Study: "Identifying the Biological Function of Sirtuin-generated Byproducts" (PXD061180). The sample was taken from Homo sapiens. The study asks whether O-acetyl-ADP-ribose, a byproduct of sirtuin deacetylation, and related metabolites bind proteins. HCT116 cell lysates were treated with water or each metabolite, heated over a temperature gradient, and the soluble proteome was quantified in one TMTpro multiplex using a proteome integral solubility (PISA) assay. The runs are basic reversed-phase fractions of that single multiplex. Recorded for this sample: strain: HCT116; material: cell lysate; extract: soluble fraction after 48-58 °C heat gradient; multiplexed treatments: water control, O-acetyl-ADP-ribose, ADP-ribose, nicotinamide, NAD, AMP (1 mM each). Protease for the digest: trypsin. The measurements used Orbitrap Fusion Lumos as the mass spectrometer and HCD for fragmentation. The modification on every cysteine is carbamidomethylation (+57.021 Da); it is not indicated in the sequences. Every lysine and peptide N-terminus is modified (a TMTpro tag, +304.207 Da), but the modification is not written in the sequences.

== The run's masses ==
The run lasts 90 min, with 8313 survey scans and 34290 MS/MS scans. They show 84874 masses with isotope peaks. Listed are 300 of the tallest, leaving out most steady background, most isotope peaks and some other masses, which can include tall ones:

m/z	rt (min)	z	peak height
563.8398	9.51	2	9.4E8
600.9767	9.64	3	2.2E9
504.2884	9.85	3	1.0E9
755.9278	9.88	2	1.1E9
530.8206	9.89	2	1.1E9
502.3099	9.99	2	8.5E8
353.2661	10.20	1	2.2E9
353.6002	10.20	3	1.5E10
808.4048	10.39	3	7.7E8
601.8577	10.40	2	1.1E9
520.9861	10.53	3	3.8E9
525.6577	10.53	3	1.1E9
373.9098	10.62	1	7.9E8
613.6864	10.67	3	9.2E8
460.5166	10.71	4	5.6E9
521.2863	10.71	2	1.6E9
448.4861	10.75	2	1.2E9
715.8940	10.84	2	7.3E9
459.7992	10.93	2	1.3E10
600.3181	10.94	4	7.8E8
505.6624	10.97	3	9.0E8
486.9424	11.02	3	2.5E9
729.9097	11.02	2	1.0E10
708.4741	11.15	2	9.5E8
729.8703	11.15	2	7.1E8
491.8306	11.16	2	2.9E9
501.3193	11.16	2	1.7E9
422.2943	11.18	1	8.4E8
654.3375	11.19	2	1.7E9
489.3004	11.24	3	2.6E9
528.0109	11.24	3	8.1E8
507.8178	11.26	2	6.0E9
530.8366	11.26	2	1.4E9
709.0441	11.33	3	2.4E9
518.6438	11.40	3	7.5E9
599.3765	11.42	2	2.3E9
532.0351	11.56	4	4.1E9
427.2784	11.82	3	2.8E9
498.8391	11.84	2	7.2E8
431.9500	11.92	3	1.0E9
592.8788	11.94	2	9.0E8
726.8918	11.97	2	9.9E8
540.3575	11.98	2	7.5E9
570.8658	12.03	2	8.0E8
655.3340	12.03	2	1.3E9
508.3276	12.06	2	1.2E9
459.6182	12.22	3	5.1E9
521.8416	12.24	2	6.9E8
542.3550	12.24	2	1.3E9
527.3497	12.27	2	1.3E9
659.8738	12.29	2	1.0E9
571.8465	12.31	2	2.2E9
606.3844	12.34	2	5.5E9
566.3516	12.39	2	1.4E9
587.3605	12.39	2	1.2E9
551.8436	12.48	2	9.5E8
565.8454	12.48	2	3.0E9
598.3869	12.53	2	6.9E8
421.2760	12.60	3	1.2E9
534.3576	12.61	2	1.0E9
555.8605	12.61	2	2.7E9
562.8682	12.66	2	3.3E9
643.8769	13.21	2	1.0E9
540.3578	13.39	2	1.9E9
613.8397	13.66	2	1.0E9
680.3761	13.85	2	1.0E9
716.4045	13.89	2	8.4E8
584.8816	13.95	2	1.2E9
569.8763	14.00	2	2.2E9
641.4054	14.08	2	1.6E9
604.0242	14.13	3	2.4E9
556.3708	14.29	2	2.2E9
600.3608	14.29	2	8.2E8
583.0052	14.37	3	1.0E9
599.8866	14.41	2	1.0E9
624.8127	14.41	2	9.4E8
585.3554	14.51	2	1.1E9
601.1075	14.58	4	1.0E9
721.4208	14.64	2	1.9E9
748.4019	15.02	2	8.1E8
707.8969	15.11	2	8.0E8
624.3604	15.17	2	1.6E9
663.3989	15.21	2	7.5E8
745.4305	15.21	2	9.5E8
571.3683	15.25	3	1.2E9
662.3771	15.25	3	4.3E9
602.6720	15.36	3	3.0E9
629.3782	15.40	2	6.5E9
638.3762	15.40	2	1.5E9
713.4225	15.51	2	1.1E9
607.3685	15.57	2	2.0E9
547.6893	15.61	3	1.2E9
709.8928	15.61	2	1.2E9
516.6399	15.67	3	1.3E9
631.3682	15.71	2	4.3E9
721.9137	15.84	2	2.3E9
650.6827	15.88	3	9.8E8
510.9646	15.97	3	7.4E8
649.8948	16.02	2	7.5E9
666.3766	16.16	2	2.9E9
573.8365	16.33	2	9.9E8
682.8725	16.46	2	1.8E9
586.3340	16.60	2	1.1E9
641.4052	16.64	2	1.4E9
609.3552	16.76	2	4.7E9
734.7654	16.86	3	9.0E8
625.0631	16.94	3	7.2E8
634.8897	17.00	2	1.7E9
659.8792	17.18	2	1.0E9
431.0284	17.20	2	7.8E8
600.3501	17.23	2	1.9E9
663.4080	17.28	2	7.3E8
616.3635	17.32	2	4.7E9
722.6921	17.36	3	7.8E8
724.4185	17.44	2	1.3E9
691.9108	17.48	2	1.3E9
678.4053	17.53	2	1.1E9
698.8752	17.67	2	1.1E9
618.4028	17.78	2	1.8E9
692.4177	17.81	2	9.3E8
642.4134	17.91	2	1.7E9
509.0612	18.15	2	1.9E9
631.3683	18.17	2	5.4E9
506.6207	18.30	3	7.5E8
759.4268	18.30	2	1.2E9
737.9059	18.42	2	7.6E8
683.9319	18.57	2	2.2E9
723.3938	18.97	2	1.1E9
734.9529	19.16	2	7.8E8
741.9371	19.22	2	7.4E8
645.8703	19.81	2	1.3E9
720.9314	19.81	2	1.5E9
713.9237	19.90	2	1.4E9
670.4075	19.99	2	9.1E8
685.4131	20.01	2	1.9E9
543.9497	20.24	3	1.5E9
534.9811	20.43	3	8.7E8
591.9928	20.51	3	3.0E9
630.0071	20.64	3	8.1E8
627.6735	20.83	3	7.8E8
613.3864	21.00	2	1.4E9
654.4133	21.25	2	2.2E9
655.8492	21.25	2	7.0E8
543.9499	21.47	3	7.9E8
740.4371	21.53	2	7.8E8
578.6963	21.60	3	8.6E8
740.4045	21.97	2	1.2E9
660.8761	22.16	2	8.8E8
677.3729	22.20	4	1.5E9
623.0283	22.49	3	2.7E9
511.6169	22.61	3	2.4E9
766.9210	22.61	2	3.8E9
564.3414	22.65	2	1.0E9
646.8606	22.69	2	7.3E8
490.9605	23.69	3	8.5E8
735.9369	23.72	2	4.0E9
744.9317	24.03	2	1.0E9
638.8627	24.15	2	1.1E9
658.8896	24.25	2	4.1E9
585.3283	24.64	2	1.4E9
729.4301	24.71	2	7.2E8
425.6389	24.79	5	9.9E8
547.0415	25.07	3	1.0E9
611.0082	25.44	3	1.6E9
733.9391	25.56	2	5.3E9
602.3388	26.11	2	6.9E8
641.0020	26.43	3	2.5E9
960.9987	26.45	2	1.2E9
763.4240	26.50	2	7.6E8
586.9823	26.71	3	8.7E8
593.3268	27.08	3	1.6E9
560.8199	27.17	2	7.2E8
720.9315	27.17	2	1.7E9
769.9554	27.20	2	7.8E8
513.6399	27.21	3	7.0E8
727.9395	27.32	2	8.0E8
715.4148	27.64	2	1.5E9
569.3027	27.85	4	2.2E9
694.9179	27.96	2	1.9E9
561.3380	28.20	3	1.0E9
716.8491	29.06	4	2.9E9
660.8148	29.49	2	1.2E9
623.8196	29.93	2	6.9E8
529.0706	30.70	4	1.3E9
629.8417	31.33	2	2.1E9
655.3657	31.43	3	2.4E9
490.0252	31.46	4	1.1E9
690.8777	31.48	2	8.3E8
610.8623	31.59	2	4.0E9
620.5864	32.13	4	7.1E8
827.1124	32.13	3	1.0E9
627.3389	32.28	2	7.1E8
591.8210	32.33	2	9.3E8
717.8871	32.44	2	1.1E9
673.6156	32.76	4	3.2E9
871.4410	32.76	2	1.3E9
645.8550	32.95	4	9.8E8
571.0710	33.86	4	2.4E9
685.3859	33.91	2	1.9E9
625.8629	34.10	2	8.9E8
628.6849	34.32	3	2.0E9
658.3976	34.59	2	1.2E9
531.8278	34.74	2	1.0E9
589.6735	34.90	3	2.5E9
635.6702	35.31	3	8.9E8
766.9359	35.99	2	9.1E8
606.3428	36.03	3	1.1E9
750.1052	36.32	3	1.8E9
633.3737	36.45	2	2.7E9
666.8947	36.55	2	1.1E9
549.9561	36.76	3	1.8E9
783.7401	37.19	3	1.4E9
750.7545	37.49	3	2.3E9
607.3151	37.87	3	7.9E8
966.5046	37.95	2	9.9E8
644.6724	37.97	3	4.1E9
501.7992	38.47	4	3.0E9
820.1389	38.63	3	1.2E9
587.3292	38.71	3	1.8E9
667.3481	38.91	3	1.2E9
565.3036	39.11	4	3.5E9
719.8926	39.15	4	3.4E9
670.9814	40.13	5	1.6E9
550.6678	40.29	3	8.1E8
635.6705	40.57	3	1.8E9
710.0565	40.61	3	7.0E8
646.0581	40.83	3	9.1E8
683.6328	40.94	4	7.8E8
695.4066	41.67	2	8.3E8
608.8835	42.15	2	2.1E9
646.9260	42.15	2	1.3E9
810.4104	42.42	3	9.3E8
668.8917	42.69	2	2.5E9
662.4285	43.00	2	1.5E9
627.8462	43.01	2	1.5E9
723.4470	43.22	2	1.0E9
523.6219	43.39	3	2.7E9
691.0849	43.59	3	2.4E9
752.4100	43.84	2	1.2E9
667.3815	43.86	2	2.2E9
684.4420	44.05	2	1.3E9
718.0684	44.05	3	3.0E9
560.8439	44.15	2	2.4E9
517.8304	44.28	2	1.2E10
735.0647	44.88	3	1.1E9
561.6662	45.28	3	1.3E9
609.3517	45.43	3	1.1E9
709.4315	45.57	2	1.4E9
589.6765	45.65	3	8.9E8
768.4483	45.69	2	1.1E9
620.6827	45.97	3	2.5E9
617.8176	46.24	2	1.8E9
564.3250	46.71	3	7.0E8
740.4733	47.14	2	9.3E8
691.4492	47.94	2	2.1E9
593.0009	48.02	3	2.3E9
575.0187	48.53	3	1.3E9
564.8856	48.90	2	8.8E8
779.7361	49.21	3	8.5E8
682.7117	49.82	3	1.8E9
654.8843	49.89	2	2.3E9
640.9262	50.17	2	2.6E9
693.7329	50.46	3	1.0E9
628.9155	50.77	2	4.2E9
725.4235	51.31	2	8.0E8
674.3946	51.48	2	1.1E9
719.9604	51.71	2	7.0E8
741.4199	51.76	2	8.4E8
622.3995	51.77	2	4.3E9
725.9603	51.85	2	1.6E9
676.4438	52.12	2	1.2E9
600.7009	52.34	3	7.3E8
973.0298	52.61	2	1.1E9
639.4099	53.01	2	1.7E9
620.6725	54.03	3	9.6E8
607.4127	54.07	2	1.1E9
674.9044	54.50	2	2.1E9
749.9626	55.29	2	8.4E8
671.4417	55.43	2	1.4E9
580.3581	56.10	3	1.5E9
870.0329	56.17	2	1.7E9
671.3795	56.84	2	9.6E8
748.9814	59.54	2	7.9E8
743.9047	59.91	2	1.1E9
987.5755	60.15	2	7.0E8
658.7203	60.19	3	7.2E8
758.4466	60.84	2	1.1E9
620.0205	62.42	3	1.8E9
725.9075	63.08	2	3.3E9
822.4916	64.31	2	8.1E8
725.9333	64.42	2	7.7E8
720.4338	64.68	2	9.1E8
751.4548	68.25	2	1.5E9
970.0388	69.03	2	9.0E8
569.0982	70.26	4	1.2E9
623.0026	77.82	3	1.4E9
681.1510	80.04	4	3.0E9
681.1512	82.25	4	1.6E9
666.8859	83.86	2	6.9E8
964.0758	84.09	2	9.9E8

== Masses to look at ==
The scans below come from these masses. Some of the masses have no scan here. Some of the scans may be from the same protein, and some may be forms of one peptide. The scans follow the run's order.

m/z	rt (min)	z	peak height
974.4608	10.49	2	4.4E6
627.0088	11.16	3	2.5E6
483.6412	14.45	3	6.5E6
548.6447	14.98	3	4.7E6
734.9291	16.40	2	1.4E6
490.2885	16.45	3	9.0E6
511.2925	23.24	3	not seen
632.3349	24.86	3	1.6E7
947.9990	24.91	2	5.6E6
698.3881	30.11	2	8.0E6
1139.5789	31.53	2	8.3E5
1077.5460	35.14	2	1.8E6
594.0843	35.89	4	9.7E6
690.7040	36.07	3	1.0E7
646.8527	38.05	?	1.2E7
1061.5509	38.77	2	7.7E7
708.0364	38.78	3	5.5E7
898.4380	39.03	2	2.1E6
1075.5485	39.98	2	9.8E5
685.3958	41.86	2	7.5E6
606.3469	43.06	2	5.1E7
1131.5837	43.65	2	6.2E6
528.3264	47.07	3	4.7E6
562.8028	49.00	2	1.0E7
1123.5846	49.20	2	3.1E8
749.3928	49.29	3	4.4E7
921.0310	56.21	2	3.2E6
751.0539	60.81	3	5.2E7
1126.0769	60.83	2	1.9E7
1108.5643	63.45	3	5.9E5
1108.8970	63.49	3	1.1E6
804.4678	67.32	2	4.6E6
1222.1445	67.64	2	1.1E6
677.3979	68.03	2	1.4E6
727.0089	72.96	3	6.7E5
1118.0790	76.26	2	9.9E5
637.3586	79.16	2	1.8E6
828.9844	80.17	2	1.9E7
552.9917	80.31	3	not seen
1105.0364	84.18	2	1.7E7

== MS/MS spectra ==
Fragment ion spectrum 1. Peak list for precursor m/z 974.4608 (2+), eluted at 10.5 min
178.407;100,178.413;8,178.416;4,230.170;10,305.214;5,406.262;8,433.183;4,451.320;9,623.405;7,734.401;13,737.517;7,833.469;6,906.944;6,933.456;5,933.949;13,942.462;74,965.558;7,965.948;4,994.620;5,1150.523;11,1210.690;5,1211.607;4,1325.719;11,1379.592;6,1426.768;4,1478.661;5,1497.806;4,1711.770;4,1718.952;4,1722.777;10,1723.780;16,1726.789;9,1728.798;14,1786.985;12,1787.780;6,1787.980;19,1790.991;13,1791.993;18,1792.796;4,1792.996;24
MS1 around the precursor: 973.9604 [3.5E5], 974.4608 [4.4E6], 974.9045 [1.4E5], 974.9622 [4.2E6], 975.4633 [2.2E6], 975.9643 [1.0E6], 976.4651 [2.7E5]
ID: TVNDVNSNNNM(+15.99)SYR
Confidence: 0.60
Fragment annotation: cleaved tag at 305.214, b1 at 406.262, b4 at 734.401, b5 at 833.469, parent-64^2 at 942.462, parent-17^2 at 965.948, y10-64 at 1150.523, y12-64 at 1379.592, y13-64 at 1478.661

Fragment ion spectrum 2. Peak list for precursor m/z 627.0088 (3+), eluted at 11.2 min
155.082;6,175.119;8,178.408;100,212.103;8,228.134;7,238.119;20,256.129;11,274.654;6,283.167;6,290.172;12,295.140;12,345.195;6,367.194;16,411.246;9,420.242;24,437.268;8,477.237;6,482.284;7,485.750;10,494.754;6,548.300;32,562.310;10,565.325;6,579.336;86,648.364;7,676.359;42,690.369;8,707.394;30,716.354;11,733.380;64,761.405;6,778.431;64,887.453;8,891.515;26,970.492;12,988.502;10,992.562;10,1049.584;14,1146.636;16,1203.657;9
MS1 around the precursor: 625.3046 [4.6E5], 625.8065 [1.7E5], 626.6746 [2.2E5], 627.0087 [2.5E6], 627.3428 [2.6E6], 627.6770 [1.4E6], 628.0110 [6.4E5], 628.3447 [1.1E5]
ID: DQQGPGTLAQPAHVR
Confidence: 0.99
Fragment annotation: int. GP at 155.082, y1 at 175.119, int. GPG at 212.103, int. PGT-18 at 238.119, int. PGT at 256.129, y5^2 at 290.172, y3 at 411.246, b1 at 420.242, y4 at 482.284, b2 at 548.300, y5-17 at 562.310, y5 at 579.336, a3 at 648.364, b3 at 676.359, y6-17 at 690.369, y6 at 707.394, b4-17 at 716.354, b4 at 733.380, y7-17 at 761.405, y7 at 778.431, b6 at 887.453, y8 at 891.515, b7-18 at 970.492, b7 at 988.502, y9 at 992.562, y10 at 1049.584, y11 at 1146.636, y12 at 1203.657

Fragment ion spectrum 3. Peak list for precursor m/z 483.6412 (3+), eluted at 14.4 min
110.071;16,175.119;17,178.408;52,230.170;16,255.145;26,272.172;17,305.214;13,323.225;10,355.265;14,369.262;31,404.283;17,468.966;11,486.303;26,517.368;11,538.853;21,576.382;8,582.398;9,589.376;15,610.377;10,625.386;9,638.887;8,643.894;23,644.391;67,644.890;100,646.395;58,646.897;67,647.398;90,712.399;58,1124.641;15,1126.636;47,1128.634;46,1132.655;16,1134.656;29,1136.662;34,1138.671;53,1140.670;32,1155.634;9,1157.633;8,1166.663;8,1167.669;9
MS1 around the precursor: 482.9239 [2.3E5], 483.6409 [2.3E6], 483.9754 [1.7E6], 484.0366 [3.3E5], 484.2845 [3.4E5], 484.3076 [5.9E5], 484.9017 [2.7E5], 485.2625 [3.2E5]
ID: KPEITPR
Confidence: 0.98
Fragment annotation: y1 at 175.119, y2-17 at 255.145, y2 at 272.172, cleaved tag at 305.214, b1^2 at 369.262, y4 at 486.303, b4^2 at 538.853, b5^2 at 589.376, y6 at 712.399

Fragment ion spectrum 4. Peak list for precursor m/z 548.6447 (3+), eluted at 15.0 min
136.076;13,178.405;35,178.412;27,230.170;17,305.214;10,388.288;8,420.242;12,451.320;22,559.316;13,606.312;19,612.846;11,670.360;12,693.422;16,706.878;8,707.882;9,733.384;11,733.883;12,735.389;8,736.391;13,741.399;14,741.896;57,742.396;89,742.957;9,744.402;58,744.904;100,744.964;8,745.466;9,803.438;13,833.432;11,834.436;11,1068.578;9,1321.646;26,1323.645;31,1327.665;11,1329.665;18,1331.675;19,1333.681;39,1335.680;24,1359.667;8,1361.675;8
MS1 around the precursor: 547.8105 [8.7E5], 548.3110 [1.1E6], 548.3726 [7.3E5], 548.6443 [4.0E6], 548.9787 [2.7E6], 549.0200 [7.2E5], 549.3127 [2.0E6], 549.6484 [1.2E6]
ID: DRPFMGGQK
Confidence: 0.85
Fragment annotation: cleaved tag at 305.214, b1 at 420.242, y1 at 451.320, b2-17 at 559.316, y8^2 at 612.846, y4 at 693.422, b4-17 at 803.438, y7 at 1068.578

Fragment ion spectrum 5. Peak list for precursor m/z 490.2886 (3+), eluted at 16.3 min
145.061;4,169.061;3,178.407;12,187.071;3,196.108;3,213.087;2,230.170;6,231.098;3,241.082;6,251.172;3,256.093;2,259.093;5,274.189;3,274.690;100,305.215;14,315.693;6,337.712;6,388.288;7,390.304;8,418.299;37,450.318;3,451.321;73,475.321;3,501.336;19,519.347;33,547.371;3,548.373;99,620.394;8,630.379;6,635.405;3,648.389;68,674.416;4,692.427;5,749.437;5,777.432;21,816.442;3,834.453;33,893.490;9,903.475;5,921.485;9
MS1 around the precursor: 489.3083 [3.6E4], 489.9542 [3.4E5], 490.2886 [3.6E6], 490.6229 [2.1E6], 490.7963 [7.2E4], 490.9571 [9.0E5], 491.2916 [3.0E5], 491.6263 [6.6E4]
ID: LTEEGSPK
Confidence: 0.99
Fragment annotation: int. GS at 145.061, int. EG-18 at 169.061, int. EG at 187.071, int. TE-18 at 213.087, int. TE at 231.098, int. EE-18 at 241.082, int. EE at 259.093, y2^2 at 274.690, cleaved tag at 305.215, y4-18^2 at 337.712, a1 at 390.304, b1 at 418.299, y1 at 451.321, b2-18 at 501.336, b2 at 519.347, y2 at 548.373, a3 at 620.394, b3-18 at 630.379, y3 at 635.405, b3 at 648.389, y4-18 at 674.416, y4 at 692.427, a4 at 749.437, b4 at 777.432, b5-18 at 816.442, b5 at 834.453, a6 at 893.490, b6-18 at 903.475, b6 at 921.485

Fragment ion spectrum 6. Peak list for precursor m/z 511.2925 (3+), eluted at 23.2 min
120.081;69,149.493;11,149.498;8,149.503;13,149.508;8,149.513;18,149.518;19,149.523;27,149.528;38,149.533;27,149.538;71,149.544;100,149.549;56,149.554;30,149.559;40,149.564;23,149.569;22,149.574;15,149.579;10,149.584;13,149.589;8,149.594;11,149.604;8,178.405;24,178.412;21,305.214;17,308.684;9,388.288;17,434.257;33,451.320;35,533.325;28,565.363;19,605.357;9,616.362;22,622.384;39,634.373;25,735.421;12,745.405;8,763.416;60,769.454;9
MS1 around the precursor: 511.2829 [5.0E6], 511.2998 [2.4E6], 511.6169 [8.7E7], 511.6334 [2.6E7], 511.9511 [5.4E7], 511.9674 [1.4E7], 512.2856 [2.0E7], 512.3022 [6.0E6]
ID: EVTEFGNK
Confidence: 0.99
Fragment annotation: imm F at 120.081, cleaved tag at 305.214, b1 at 434.257, y1 at 451.320, b2 at 533.325, y2 at 565.363, y3-17 at 605.357, b3-18 at 616.362, y3 at 622.384, b3 at 634.373, a4 at 735.421, b4-18 at 745.405, b4 at 763.416, y4 at 769.454

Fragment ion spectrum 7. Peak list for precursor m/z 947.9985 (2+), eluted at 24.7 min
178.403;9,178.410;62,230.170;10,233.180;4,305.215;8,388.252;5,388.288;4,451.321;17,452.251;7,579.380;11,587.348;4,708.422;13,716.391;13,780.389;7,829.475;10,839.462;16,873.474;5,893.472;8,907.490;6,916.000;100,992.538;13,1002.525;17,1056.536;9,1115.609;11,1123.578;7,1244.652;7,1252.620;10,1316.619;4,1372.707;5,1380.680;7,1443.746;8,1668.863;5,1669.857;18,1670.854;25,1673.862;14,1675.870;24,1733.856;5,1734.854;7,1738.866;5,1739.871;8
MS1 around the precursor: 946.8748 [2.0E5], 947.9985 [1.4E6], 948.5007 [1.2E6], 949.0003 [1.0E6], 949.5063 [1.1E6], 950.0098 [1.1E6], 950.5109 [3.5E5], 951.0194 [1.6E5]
ID: M(+15.99)AQELYMEQK
Confidence: 0.99
Fragment annotation: cleaved tag at 305.215, y1 at 451.321, b1 at 452.251, y2 at 579.380, b3-64 at 587.348, y3 at 708.422, b4-64 at 716.391, b4 at 780.389, b5-64 at 829.475, y4 at 839.462, b5 at 893.472, parent-64^2 at 916.000, b6-64 at 992.538, y5 at 1002.525, b6 at 1056.536, y6 at 1115.609, b7-64 at 1123.578, y7 at 1244.652, b8-64 at 1252.620, b8 at 1316.619, y8 at 1372.707, b9-64 at 1380.680, y9 at 1443.746

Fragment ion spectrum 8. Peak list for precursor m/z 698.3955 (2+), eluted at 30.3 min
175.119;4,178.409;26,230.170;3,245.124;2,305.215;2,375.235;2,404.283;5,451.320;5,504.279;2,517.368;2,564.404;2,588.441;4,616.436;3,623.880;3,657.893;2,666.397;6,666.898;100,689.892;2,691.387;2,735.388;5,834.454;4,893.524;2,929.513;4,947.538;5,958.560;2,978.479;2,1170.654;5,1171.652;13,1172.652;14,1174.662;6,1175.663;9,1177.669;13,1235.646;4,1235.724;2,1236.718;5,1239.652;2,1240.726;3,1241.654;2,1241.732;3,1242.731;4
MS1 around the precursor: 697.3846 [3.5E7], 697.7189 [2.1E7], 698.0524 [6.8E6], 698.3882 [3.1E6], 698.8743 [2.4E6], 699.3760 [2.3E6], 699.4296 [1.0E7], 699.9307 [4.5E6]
ID: VLVM(+15.99)EEISR
Confidence: 0.90
Fragment annotation: y1 at 175.119, y2-17 at 245.124, cleaved tag at 305.215, y3 at 375.235, b1 at 404.283, y4 at 504.279, b2 at 517.368, a3 at 588.441, b3 at 616.436, parent-64^2 at 666.397

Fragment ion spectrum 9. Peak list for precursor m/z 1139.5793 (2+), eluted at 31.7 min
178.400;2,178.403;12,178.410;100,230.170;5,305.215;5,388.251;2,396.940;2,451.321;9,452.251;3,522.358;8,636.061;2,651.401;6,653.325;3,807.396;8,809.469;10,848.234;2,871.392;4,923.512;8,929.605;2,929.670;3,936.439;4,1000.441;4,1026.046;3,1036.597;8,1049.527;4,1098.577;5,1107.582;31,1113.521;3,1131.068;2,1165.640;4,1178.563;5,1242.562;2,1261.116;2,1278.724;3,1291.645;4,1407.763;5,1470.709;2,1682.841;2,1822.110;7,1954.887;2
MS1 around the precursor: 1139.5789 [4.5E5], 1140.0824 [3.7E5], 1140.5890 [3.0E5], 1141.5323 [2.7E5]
ID: M(+15.99)SGGW(+31.99)ELELNGTEAK
Confidence: 0.90
Fragment annotation: cleaved tag at 305.215, y1 at 451.321, b1 at 452.251, y2 at 522.358, y3 at 651.401, b4 at 653.325, b5-64 at 807.396, y5 at 809.469, b5 at 871.392, y6 at 923.512, b6-64 at 936.439, b6 at 1000.441, y7 at 1036.597, b7-64 at 1049.527, parent-64^2 at 1107.582, b7 at 1113.521, parent-17^2 at 1131.068, y8 at 1165.640, b8-64 at 1178.563, b8 at 1242.562, y9 at 1278.724, b9-64 at 1291.645, y10 at 1407.763

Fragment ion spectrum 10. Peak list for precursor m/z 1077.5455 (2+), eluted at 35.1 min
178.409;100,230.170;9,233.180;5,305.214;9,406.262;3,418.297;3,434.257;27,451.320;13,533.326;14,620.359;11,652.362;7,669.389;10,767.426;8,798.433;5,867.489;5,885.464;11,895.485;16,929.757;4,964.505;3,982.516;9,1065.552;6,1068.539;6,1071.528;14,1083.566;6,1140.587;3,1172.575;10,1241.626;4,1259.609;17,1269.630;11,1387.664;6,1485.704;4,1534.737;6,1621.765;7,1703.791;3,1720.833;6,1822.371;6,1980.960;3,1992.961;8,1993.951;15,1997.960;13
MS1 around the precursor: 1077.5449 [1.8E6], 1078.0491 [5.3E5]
ID: EVSFQSTGESEW(+31.99)K
Confidence: 0.90
Fragment annotation: cleaved tag at 305.214, a1 at 406.262, b1 at 434.257, y1 at 451.320, b2 at 533.326, b3 at 620.359, y2-17 at 652.362, y2 at 669.389, b4 at 767.426, y3 at 798.433, a5 at 867.489, y4 at 885.464, b5 at 895.485, b6-18 at 964.505, b6 at 982.516, b7-18 at 1065.552, parent-18^2 at 1068.539, y6 at 1071.528, b7 at 1083.566, b8 at 1140.587, y7 at 1172.575, a9 at 1241.626, y8 at 1259.609, b9 at 1269.630, y9 at 1387.664, b11 at 1485.704, y10 at 1534.737, y11 at 1621.765, y12 at 1720.833

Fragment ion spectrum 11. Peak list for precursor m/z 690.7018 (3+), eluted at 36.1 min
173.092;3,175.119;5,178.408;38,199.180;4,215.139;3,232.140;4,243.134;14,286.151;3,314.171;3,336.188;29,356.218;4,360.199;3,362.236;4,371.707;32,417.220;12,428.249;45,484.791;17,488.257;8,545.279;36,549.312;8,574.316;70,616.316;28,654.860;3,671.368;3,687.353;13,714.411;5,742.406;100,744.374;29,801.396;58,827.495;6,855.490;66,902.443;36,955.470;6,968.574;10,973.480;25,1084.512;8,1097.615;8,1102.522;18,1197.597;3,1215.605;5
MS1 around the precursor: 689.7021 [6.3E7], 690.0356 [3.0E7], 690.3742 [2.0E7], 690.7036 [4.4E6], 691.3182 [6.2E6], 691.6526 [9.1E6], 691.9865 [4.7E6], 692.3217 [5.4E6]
ID: GPDPALLEATGGAAGAGGAGR
Confidence: 0.99
Fragment annotation: int. AT at 173.092, y1 at 175.119, int. LE-28 at 215.139, y2 at 232.140, int. LE at 243.134, y3-17 at 286.151, int. LEA at 314.171, int. LLE at 356.218, y4 at 360.199, b1 at 362.236, y5 at 417.220, y6 at 488.257, y7 at 545.279, b3 at 574.316, y8 at 616.316, b4 at 671.368, y9 at 687.353, a5 at 714.411, b5 at 742.406, y10 at 744.374, y11 at 801.396, a6 at 827.495, b6 at 855.490, y12 at 902.443, y13-18 at 955.470, b7 at 968.574, y13 at 973.480, y14-18 at 1084.512, b8 at 1097.615, y14 at 1102.522, y15-18 at 1197.597, y15 at 1215.605

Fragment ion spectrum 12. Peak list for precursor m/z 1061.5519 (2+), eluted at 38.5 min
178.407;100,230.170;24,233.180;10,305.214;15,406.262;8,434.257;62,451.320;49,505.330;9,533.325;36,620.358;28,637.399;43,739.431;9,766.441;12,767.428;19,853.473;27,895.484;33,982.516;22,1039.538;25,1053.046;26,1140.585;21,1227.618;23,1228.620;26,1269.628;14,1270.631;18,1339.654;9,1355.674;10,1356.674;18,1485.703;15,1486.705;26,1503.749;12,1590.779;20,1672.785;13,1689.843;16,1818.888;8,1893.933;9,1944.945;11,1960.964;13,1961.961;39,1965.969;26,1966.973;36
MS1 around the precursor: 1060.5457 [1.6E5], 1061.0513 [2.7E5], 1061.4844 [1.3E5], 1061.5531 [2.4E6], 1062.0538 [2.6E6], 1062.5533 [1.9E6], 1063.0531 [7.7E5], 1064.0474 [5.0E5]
Relative to scan 10, the neutral mass is about 31.99 Da lighter. Shared peaks include that scan's b3, b4, b5, b6, b8, b9, b11 and y1. Moved by the same mass: scan 10's y2 to 637.399, y3 to 766.441, y4 to 853.473, y6 to 1039.538, y8 to 1227.618.
ID: EVSFQSTGESEWK
Confidence: 0.99
Fragment annotation: cleaved tag at 305.214, a1 at 406.262, b1 at 434.257, y1 at 451.320, a2 at 505.330, b2 at 533.325, b3 at 620.358, y2 at 637.399, a4 at 739.431, y3 at 766.441, b4 at 767.428, y4 at 853.473, b5 at 895.484, b6 at 982.516, y6 at 1039.538, parent-17^2 at 1053.046, b8 at 1140.585, y8 at 1227.618, y8 iso1 at 1228.620, b9 at 1269.628, b9 iso1 at 1270.631, y9 at 1355.674, b11 at 1485.703, b11 iso1 at 1486.705

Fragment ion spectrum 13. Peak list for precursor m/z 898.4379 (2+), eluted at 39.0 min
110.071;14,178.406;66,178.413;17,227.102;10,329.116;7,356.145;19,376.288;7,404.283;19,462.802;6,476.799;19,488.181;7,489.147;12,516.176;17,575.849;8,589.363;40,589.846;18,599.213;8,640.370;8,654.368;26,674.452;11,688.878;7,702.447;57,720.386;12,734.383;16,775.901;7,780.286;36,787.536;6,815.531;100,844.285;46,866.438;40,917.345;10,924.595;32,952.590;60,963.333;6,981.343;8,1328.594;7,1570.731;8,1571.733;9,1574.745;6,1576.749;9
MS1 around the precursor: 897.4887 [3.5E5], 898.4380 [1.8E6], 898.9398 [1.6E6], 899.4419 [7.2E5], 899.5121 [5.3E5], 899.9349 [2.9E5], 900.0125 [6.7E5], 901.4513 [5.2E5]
ID: VGQILHPEECM(+15.99)Y
Confidence: 0.99
Fragment annotation: imm H at 110.071, int. PE at 227.102, y2 at 329.116, int. PEE at 356.145, a1 at 376.288, b1 at 404.283, b6^2 at 476.799, y3 at 489.147, int. PEEC at 516.176, b3 at 589.363, b8^2 at 589.846, b9^2 at 654.368, a4 at 674.452, b4 at 702.447, b10^2 at 734.383, y6-64 at 780.286, a5 at 787.536, b5 at 815.531, y6 at 844.285, parent-64^2 at 866.438, y7-64 at 917.345, a6 at 924.595, b6 at 952.590, y7-18 at 963.333, y7 at 981.343, y11-64 at 1328.594

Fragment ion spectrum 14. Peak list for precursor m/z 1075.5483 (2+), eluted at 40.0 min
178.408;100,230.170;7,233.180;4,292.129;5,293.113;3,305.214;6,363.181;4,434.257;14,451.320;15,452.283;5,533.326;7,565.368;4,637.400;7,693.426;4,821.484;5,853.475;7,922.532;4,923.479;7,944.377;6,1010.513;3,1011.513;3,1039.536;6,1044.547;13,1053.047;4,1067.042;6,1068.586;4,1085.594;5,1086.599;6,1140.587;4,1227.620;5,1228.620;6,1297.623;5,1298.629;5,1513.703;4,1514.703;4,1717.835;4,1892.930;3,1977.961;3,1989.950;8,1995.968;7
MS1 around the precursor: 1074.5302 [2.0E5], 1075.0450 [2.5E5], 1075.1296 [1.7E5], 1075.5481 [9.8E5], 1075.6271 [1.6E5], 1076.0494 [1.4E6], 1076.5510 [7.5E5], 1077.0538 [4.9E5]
Against scan 12, the neutral mass is about 27.99 Da heavier. The peaks in common include scan 12's b1, b2, y1, y2, y4, y6 and y8. Moved by the same mass: scan 12's b5 to 923.479, b6 to 1010.513, b9 to 1297.623, b11 to 1513.703.
ID: EVS(+27.99)FQSTGESEWK
Confidence: 0.85
Fragment annotation: cleaved tag at 305.214, b1 at 434.257, y1 at 451.320, b2 at 533.326, y2 at 637.400, y4 at 853.475, b5 at 923.479, b6 at 1010.513, b6 iso1 at 1011.513, y6 at 1039.536, parent-17^2 at 1067.042, y7 at 1140.587, y8 at 1227.620, y8 iso1 at 1228.620, b9 at 1297.623, b9 iso1 at 1298.629, b11 at 1513.703, b11 iso1 at 1514.703

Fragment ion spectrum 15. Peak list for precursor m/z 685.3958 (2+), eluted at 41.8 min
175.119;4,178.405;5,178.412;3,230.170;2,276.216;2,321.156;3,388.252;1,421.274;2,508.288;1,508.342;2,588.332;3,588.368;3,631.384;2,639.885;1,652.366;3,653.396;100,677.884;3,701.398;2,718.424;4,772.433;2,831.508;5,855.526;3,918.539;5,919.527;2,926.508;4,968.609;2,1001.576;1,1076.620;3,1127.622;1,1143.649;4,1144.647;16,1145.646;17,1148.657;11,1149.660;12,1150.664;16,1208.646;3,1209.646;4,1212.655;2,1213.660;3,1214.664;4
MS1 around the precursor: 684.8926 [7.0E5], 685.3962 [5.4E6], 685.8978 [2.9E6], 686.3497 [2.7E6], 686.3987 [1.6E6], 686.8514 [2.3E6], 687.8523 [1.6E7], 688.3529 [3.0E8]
ID: M(+15.99)SLPIGIYR
Confidence: 0.90
Fragment annotation: y1 at 175.119, y2-17 at 321.156, y4 at 508.288, b3-64 at 588.368, b3 at 652.366, parent-64^2 at 653.396, y6-17 at 701.398, y6 at 718.424, y7 at 831.508, b6-64 at 855.526, y8 at 918.539, b6 at 919.527, b7-64 at 968.609

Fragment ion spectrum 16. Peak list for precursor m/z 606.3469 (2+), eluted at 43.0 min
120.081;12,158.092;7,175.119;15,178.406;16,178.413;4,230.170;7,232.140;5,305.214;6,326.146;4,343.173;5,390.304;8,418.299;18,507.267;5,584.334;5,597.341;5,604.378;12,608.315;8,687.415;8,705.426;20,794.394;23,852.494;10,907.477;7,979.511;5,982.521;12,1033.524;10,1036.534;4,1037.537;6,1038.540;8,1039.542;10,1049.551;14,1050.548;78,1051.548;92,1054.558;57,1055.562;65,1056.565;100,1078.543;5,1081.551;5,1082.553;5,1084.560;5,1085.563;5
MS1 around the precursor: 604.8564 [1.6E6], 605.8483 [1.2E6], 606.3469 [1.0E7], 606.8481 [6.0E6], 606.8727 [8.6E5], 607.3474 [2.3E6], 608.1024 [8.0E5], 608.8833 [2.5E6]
ID: LWTFQGR
Confidence: 0.99
Fragment annotation: imm F at 120.081, y1-17 at 158.092, y1 at 175.119, y2 at 232.140, cleaved tag at 305.214, y3-17 at 343.173, a1 at 390.304, b1 at 418.299, y4 at 507.267, parent-18^2 at 597.341, b2 at 604.378, y5 at 608.315, b3-18 at 687.415, b3 at 705.426, y6 at 794.394, b4 at 852.494

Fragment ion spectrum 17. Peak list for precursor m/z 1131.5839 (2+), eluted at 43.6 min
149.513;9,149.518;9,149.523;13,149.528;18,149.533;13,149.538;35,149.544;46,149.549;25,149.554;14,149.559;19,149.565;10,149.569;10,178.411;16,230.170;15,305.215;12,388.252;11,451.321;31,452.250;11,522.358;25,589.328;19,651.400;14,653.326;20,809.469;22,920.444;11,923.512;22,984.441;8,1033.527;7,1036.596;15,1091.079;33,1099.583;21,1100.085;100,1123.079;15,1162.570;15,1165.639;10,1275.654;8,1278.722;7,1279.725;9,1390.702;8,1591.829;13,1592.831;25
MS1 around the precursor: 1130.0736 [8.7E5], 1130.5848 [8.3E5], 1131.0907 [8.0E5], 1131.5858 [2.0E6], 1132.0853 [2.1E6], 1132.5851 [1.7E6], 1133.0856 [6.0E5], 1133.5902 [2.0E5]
Against scan 9, the neutral mass is about 15.99 Da lighter. The peaks in common include that scan's y1, y2, y3, y5, y6, y7, y8 and y9. Shifted by that mass: scan 9's b6 to 984.441.
ID: M(+15.99)SGGW(+15.99)ELELNGTEAK
Confidence: 0.75
Fragment annotation: cleaved tag at 305.215, y1 at 451.321, b1 at 452.250, y2 at 522.358, b4-64 at 589.328, y3 at 651.400, b4 at 653.326, y5 at 809.469, b6-64 at 920.444, y6 at 923.512, b6 at 984.441, b7-64 at 1033.527, y7 at 1036.596, parent-64^2 at 1099.583, parent-17^2 at 1123.079, b8-64 at 1162.570, y8 at 1165.639, b9-64 at 1275.654, y9 at 1278.722, y9 iso1 at 1279.725, y11-18 at 1591.829

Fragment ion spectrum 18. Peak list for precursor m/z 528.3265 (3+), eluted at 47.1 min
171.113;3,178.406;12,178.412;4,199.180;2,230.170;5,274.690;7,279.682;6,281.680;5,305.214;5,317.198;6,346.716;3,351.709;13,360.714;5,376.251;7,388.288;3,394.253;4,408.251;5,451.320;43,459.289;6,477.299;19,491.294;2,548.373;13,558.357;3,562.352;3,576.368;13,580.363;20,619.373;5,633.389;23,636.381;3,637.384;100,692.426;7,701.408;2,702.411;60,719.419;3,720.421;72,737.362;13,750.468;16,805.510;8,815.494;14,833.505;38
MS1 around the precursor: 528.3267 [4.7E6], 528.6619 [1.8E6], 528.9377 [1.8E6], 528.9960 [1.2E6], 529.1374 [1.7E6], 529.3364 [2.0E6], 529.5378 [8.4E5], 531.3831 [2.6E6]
ID: ATVGSLLGEK
Confidence: 0.99
Fragment annotation: int. LG at 171.113, y2-18^2 at 281.680, cleaved tag at 305.214, b1 at 376.251, y1 at 451.320, b2-18 at 459.289, b2 at 477.299, a3 at 548.373, b3-18 at 558.357, y2-18 at 562.352, b3 at 576.368, y2 at 580.363, y3-18 at 619.373, b4 at 633.389, y3 at 637.384, a5 at 692.426, b5-18 at 702.411, b5 at 720.421, y4 at 750.468, a6 at 805.510, b6-18 at 815.494, b6 at 833.505

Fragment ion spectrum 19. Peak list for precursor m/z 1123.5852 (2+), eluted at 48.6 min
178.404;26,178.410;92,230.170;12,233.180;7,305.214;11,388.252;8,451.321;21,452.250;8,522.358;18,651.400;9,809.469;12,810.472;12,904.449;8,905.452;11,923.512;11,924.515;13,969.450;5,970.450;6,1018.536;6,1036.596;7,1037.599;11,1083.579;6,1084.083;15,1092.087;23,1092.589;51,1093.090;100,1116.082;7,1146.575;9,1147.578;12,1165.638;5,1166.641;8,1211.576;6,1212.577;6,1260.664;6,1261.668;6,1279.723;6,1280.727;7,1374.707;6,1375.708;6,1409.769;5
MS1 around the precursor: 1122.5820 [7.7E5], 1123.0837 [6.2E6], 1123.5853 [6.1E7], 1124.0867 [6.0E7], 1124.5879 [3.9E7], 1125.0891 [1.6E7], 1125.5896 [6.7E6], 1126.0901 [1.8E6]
Compared with scan 9, this peptide measures about 31.99 Da lighter. Shared peaks include that scan's b1, y1, y2, y3, y5, y6, y7 and y8.
ID: M(+15.99)SGGWELELNGTEAK
Confidence: 0.90
Fragment annotation: cleaved tag at 305.214, y1 at 451.321, b1 at 452.250, y2 at 522.358, y3 at 651.400, y5 at 809.469, b6-64 at 904.449, y6 at 923.512, y7 at 1036.596, b8-64 at 1146.575, y8 at 1165.638

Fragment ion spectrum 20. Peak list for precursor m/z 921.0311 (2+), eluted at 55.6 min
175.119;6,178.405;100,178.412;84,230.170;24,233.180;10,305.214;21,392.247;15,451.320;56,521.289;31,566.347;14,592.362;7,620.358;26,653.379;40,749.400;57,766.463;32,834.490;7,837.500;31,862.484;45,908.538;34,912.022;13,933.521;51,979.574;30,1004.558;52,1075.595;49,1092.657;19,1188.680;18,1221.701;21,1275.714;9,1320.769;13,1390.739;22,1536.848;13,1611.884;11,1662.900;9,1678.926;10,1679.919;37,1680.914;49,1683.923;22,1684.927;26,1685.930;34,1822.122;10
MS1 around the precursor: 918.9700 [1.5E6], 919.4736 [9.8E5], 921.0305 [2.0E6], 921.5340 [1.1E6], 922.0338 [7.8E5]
ID: SEVELAAALSDK
Confidence: 0.99
Fragment annotation: cleaved tag at 305.214, b1 at 392.247, y1 at 451.320, b2 at 521.289, y2 at 566.347, a3 at 592.362, b3 at 620.358, y3 at 653.379, b4 at 749.400, y4 at 766.463, a5 at 834.490, y5 at 837.500, b5 at 862.484, y6 at 908.538, parent-18^2 at 912.022, b6 at 933.521, y7 at 979.574, b7 at 1004.558, b8 at 1075.595, y8 at 1092.657, b9 at 1188.680, y9 at 1221.701, b10 at 1275.714, y10 at 1320.769, b11 at 1390.739

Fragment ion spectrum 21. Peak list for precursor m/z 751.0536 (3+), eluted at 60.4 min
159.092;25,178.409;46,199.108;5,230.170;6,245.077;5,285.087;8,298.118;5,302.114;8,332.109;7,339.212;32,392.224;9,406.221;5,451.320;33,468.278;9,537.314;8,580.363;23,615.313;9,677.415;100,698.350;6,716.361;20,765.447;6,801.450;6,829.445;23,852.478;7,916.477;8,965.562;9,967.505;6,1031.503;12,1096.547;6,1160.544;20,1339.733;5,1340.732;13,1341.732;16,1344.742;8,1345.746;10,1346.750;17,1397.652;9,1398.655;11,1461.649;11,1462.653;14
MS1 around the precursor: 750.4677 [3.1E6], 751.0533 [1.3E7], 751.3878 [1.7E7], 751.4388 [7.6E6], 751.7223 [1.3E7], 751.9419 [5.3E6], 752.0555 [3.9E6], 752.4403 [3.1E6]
ID: YM(+15.99)TISDEWDIPEK
Confidence: 0.99
Fragment annotation: imm W at 159.092, int. DE at 245.077, int. WD at 302.114, int. SDE at 332.109, y3^2 at 339.212, y1 at 451.320, b1 at 468.278, y2 at 580.363, b2 at 615.313, y3 at 677.415, b3-18 at 698.350, b3 at 716.361, b4-64 at 765.447, a4 at 801.450, b4 at 829.445, b5-64 at 852.478, b5 at 916.477, b6-64 at 967.505, b6 at 1031.503, b7-64 at 1096.547, b7 at 1160.544, b9-64 at 1397.652, b9-64 iso1 at 1398.655, b9 at 1461.649, b9 iso1 at 1462.653

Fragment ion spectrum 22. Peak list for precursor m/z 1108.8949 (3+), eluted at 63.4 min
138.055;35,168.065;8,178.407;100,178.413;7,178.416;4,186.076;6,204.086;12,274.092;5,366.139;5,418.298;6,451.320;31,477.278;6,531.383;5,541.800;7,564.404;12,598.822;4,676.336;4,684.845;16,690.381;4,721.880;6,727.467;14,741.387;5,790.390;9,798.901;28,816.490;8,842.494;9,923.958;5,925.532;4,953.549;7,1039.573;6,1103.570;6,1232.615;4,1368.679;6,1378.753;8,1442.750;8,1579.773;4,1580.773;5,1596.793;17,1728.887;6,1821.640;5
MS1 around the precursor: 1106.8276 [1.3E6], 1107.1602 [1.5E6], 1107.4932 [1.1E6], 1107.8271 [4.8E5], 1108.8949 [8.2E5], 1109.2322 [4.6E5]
ID: LLNGNHENGDLDPTSPLENM(+15.99)DYIK picked at isotope +1
Confidence: 0.99
Fragment annotation: b1 at 418.298, y1 at 451.320, b6^2 at 477.278, b2 at 531.383, b7^2 at 541.800, y2 at 564.404, b8^2 at 598.822, b10-17^2 at 676.336, b10^2 at 684.845, y9^2 at 721.880, y3 at 727.467, b11^2 at 741.387, b12-17^2 at 790.390, b12^2 at 798.901, b5 at 816.490, y4 at 842.494, y5-64 at 925.532, b6 at 953.549, y6-64 at 1039.573, y6 at 1103.570, y7 at 1232.615, b10 at 1368.679, y9-64 at 1378.753, y9 at 1442.750, b12-17 at 1579.773, b12-17 iso1 at 1580.773, b12 at 1596.793

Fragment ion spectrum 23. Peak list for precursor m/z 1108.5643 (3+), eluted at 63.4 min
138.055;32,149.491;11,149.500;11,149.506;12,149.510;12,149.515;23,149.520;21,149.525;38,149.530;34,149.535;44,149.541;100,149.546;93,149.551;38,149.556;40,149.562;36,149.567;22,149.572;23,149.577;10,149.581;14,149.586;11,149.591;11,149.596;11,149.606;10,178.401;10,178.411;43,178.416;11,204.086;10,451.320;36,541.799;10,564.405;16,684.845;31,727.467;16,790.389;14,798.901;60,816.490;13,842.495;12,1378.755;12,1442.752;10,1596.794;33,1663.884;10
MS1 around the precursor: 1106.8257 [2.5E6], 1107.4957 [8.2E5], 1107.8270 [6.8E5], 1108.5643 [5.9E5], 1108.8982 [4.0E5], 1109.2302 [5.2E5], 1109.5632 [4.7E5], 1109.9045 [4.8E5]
ID: LLNGNHENGDLDPTSPLENM(+15.99)DYIK
Confidence: 0.90
Fragment annotation: y1 at 451.320, b7^2 at 541.799, y2 at 564.405, b10^2 at 684.845, y3 at 727.467, b12-17^2 at 790.389, b12^2 at 798.901, b5 at 816.490, y4 at 842.495, y9-64 at 1378.755, y9 at 1442.752, b12 at 1596.794, y12-64 at 1663.884

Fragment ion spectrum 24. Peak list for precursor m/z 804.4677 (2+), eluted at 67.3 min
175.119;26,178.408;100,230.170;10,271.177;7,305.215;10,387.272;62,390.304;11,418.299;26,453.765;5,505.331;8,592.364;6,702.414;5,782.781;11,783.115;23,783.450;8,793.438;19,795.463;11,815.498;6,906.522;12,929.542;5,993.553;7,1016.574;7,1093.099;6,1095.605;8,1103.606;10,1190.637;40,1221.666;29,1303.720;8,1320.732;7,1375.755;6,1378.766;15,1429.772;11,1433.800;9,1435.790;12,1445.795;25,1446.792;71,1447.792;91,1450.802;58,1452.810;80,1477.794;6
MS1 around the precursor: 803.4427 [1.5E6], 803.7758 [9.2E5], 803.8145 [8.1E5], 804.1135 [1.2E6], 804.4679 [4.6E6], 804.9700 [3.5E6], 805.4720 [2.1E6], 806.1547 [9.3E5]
ID: LSSSNLSLDVLR
Confidence: 0.99
Fragment annotation: y1 at 175.119, y2-17 at 271.177, cleaved tag at 305.215, y3 at 387.272, a1 at 390.304, b1 at 418.299, b2 at 505.331, b3 at 592.364, y6 at 702.414, b5 at 793.438, parent-18^2 at 795.463, y7 at 815.498, b6 at 906.522, y8 at 929.542, b7 at 993.553, y9 at 1016.574, y10 at 1103.606, y11 at 1190.637, b9 at 1221.666, b10 at 1320.732

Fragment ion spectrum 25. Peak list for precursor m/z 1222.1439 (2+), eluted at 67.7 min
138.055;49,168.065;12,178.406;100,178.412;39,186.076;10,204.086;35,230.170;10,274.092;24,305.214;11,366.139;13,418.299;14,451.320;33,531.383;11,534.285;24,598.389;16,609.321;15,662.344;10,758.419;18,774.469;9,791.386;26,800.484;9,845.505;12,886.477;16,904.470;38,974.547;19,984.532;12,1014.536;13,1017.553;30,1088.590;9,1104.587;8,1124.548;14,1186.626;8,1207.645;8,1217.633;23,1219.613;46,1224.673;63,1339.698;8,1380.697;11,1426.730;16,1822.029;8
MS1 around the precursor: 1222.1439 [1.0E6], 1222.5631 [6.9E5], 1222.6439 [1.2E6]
ID: NDQELISDPLQQCFK
Confidence: 0.99
Fragment annotation: cleaved tag at 305.214, y1 at 451.320, b2 at 534.285, y2 at 598.389, b3 at 662.344, y3 at 758.419, b4 at 791.386, y4 at 886.477, b5 at 904.470, y5 at 1014.536, b6 at 1017.553, b7 at 1104.587, y7-17 at 1207.645, b8 at 1219.613, y7 at 1224.673, y8 at 1339.698, y9 at 1426.730

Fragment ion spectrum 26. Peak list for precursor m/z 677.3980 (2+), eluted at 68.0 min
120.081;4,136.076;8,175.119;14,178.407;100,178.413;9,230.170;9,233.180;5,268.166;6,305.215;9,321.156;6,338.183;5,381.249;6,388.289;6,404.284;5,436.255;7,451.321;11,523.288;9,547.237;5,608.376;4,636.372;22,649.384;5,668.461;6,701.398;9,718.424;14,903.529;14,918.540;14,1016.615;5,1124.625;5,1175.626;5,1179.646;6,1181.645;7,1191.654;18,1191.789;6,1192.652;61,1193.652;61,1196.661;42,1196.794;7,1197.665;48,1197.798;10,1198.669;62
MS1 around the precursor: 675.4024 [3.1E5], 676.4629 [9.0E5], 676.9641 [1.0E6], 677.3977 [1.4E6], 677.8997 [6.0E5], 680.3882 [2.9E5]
Relative to scan 15, the neutral mass is about 16.00 Da lighter. The peaks in common include scan 15's y1, y6 and y8. Shifted by that mass: that scan's b3 to 636.372, b6 to 903.529.
ID: MSLPIGIYR
Confidence: 0.99
Fragment annotation: imm Y at 136.076, y1 at 175.119, int. PIG at 268.166, cleaved tag at 305.215, y2-17 at 321.156, y2 at 338.183, int. LPIG at 381.249, b1 at 436.255, b2 at 523.288, a3 at 608.376, b3 at 636.372, y6-17 at 701.398, y6 at 718.424, b6 at 903.529, y8 at 918.540, b7 at 1016.615

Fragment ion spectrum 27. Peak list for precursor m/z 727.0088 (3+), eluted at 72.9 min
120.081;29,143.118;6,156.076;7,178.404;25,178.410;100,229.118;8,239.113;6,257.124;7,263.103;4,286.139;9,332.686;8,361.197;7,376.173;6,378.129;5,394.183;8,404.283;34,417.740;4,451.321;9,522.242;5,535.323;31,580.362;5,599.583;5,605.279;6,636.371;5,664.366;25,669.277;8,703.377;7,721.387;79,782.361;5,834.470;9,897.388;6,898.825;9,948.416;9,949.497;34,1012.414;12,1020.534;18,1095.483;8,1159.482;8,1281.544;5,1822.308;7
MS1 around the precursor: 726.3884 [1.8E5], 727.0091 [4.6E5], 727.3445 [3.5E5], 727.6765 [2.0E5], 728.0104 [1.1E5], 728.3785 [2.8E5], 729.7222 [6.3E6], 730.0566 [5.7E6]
ID: VMEGLDAFDDLM(+15.99)QHTH
Confidence: 0.99
Fragment annotation: imm F at 120.081, y1 at 156.076, int. LD at 229.118, y2-18 at 239.113, y2 at 257.124, int. FD at 263.103, int. GLD at 286.139, y3-18 at 376.173, int. FDD at 378.129, y3 at 394.183, b1 at 404.283, y4 at 522.242, b2 at 535.323, y5-64 at 605.279, a3 at 636.371, b3 at 664.366, y5 at 669.277, b4-18 at 703.377, b4 at 721.387, y6 at 782.361, b5 at 834.470, y7 at 897.388, y8-64 at 948.416, b6 at 949.497, y8 at 1012.414, b7 at 1020.534, y9-64 at 1095.483, y9 at 1159.482, y11-64 at 1281.544

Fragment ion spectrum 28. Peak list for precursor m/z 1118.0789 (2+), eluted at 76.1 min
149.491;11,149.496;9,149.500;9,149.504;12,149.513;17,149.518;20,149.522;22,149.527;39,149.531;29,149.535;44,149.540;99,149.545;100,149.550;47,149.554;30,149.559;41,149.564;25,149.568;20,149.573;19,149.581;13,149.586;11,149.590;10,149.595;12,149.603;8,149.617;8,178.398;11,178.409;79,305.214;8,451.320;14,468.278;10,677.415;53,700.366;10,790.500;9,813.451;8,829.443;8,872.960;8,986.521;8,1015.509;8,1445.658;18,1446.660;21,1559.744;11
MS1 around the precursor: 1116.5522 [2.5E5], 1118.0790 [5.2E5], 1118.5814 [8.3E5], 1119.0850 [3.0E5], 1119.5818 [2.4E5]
Relative to scan 21, this peptide measures about 16.00 Da lighter. Recurring here: scan 21's b1, y1 and y3. Moved by the same mass: that scan's b3 to 700.366, b4 to 813.451, b6 to 1015.509, b9 to 1445.658.
ID: YMTISDEWDIPEK
Confidence: 0.90
Fragment annotation: cleaved tag at 305.214, y1 at 451.320, b1 at 468.278, y3 at 677.415, b3 at 700.366, y4 at 790.500, b4 at 813.451, b6 at 1015.509, b9 at 1445.658, b9 iso1 at 1446.660

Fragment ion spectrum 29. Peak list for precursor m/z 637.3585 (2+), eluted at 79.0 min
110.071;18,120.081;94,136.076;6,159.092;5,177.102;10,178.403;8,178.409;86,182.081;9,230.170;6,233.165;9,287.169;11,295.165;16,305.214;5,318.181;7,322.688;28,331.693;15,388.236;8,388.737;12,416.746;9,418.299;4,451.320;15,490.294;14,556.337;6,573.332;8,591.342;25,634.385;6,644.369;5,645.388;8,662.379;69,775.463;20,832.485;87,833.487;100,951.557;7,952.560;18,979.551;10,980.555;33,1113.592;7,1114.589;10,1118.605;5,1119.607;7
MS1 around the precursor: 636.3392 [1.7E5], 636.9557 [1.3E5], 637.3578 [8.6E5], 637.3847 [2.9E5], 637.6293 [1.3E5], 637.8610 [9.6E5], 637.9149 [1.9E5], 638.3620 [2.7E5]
ID: GQTALGFLY
Confidence: 0.99
Fragment annotation: imm F at 120.081, imm Y at 136.076, y1 at 182.081, y2 at 295.165, cleaved tag at 305.214, int. LGF at 318.181, b2 at 490.294, b3-18 at 573.332, b3 at 591.342, a4 at 634.385, b4-18 at 644.369, b4 at 662.379, b5 at 775.463, b6 at 832.485, a7 at 951.557, b7 at 979.551

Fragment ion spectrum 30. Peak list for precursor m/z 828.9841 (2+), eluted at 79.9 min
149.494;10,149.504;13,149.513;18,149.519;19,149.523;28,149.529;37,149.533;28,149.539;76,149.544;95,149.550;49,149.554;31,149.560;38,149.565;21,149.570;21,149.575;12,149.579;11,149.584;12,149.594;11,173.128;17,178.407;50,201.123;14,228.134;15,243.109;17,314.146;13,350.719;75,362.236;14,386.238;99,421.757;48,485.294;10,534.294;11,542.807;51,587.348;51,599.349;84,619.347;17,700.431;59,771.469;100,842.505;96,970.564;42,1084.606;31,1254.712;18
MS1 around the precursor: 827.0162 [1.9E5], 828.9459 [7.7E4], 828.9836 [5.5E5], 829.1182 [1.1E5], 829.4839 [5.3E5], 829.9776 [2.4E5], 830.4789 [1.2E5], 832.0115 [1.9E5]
ID: GPQLAAQNLGISLA
Confidence: 0.99
Fragment annotation: int. AQN at 314.146, b1 at 362.236, b3 at 587.348, b4 at 700.431, b5 at 771.469, b6 at 842.505, b7 at 970.564, b8 at 1084.606, b10 at 1254.712

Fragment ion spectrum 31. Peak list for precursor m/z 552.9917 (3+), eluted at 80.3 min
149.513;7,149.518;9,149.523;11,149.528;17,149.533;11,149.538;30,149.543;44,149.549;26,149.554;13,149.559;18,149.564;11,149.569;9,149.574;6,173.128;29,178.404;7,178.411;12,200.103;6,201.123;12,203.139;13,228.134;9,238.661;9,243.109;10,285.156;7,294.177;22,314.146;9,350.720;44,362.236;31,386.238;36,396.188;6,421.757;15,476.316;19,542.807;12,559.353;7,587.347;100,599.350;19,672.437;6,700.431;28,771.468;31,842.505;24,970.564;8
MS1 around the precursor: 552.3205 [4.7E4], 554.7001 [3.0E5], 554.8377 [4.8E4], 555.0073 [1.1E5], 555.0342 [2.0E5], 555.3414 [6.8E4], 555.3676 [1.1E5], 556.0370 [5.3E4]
Same neutral mass as scan 30, in a different charge state and at about the same time. The peaks in common include scan 30's b1, b3, b4, b5, b6 and b7.
ID: GPQLAAQNLGISLA
Confidence: 0.99
Fragment annotation: y2 at 203.139, int. NLG at 285.156, int. AQN at 314.146, b1 at 362.236, a3 at 559.353, b3 at 587.347, a4 at 672.437, b4 at 700.431, b5 at 771.468, b6 at 842.505, b7 at 970.564

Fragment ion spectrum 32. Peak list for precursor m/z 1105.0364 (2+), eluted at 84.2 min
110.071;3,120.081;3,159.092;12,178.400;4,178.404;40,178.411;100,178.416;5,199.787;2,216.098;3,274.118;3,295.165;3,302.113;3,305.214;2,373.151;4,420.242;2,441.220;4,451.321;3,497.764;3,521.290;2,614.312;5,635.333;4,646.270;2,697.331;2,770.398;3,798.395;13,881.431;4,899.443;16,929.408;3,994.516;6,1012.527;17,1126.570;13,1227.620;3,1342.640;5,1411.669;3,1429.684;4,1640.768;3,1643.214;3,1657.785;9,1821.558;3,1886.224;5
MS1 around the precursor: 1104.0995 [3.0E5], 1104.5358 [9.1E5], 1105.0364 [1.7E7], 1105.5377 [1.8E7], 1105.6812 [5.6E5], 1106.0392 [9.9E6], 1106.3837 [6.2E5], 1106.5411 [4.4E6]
ID: DTNYTLNTDSLDWALY
Confidence: 0.99
Fragment annotation: imm W at 159.092, y2 at 295.165, cleaved tag at 305.214, int. DWA at 373.151, b1 at 420.242, b2 at 521.290, b3 at 635.333, a4 at 770.398, b4 at 798.395, b5-18 at 881.431, b5 at 899.443, b6-18 at 994.516, b6 at 1012.527, b7 at 1126.570, b8 at 1227.620, b9 at 1342.640, y12 at 1411.669, b10 at 1429.684, b12-17 at 1640.768, b12 at 1657.785

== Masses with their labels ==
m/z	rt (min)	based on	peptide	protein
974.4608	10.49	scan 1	TVNDVNSNNNM(+15.99)SYR (uncertain)	ATF7IP, if the peptide is right
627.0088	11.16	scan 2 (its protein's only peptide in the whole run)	DQQGPGTLAQPAHVR	MIIP (rests on one peptide)
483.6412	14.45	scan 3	KPEITPR	SH3D19
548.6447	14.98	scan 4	DRPFMGGQK	PTGES2
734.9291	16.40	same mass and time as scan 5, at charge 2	LTEEGSPK	SEL1L
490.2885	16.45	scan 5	LTEEGSPK	SEL1L
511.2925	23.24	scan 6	EVTEFGNK	PTGES2
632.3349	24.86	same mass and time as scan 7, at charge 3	M(+15.99)AQELYMEQK	EIF3B
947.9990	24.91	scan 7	M(+15.99)AQELYMEQK	EIF3B
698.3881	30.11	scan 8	VLVM(+15.99)EEISR	IVD
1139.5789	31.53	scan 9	M(+15.99)SGGW(+31.99)ELELNGTEAK	C1QBP
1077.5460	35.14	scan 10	EVSFQSTGESEW(+31.99)K	C1QBP
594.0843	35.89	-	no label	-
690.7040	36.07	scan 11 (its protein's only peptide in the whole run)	GPDPALLEATGGAAGAGGAGR	KCTD13 (rests on one peptide)
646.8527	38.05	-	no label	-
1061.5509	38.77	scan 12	EVSFQSTGESEWK	C1QBP
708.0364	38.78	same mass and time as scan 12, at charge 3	EVSFQSTGESEWK	C1QBP
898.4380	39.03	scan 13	VGQILHPEECM(+15.99)Y	HMBS
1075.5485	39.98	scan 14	EVS(+27.99)FQSTGESEWK	C1QBP
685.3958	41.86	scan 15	M(+15.99)SLPIGIYR	KIAA1191
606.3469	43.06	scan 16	LWTFQGR	EIF3B
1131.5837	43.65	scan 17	M(+15.99)SGGW(+15.99)ELELNGTEAK (uncertain)	C1QBP, if the peptide is right
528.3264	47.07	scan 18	ATVGSLLGEK	HEATR5B
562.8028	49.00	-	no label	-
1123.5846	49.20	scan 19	M(+15.99)SGGWELELNGTEAK	C1QBP
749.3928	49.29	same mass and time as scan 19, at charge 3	M(+15.99)SGGWELELNGTEAK	C1QBP
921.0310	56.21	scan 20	SEVELAAALSDK	LMNB2
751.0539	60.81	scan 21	YM(+15.99)TISDEWDIPEK	EIF3B
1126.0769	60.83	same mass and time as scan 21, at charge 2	YM(+15.99)TISDEWDIPEK	EIF3B
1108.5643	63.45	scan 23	LLNGNHENGDLDPTSPLENM(+15.99)DYIK	ATF7IP
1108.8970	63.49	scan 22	LLNGNHENGDLDPTSPLENM(+15.99)DYIK picked at isotope +1	ATF7IP
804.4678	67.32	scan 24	LSSSNLSLDVLR	POMP
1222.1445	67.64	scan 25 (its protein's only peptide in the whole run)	NDQELISDPLQQCFK	TRIP4 (rests on one peptide)
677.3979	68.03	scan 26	MSLPIGIYR	KIAA1191
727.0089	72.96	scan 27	VMEGLDAFDDLM(+15.99)QHTH	PTGES2
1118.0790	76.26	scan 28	YMTISDEWDIPEK	EIF3B
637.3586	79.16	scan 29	GQTALGFLY	SEL1L
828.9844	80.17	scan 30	GPQLAAQNLGISLA	HMBS
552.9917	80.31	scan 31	GPQLAAQNLGISLA	HMBS
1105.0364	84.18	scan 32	DTNYTLNTDSLDWALY	C1QBP

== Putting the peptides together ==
- Scans 4, 6 and 27: 3 peptides of Prostaglandin E synthase 2 (PTGES2, Q9H7Z7). These scans cover residues 201-208, 321-329 and 343-358 of its 377 residues.
- Scans 5 and 29: 2 peptides of Protein sel-1 homolog 1 (SEL1L, Q9UBV2). These scans cover residues 249-265 of its 794 residues.
- Scans 7, 16, 21 and 28: 3 peptides of Eukaryotic translation initiation factor 3 subunit B (EIF3B, P55884). These scans cover residues 272-284, 683-689 and 763-772 of its 814 residues.
- Scans 9, 10, 12, 14, 19 and 32: 3 peptides of Complement component 1 Q subcomponent-binding protein, mitochondrial (C1QBP, Q07021). These scans cover residues 105-119 and 208-236 of its 282 residues. Scan 17 may belong here too.
- Scans 13, 30 and 31: 2 peptides of Porphobilinogen deaminase (HMBS, P08397). These scans cover residues 202-213 and 326-339 of its 361 residues.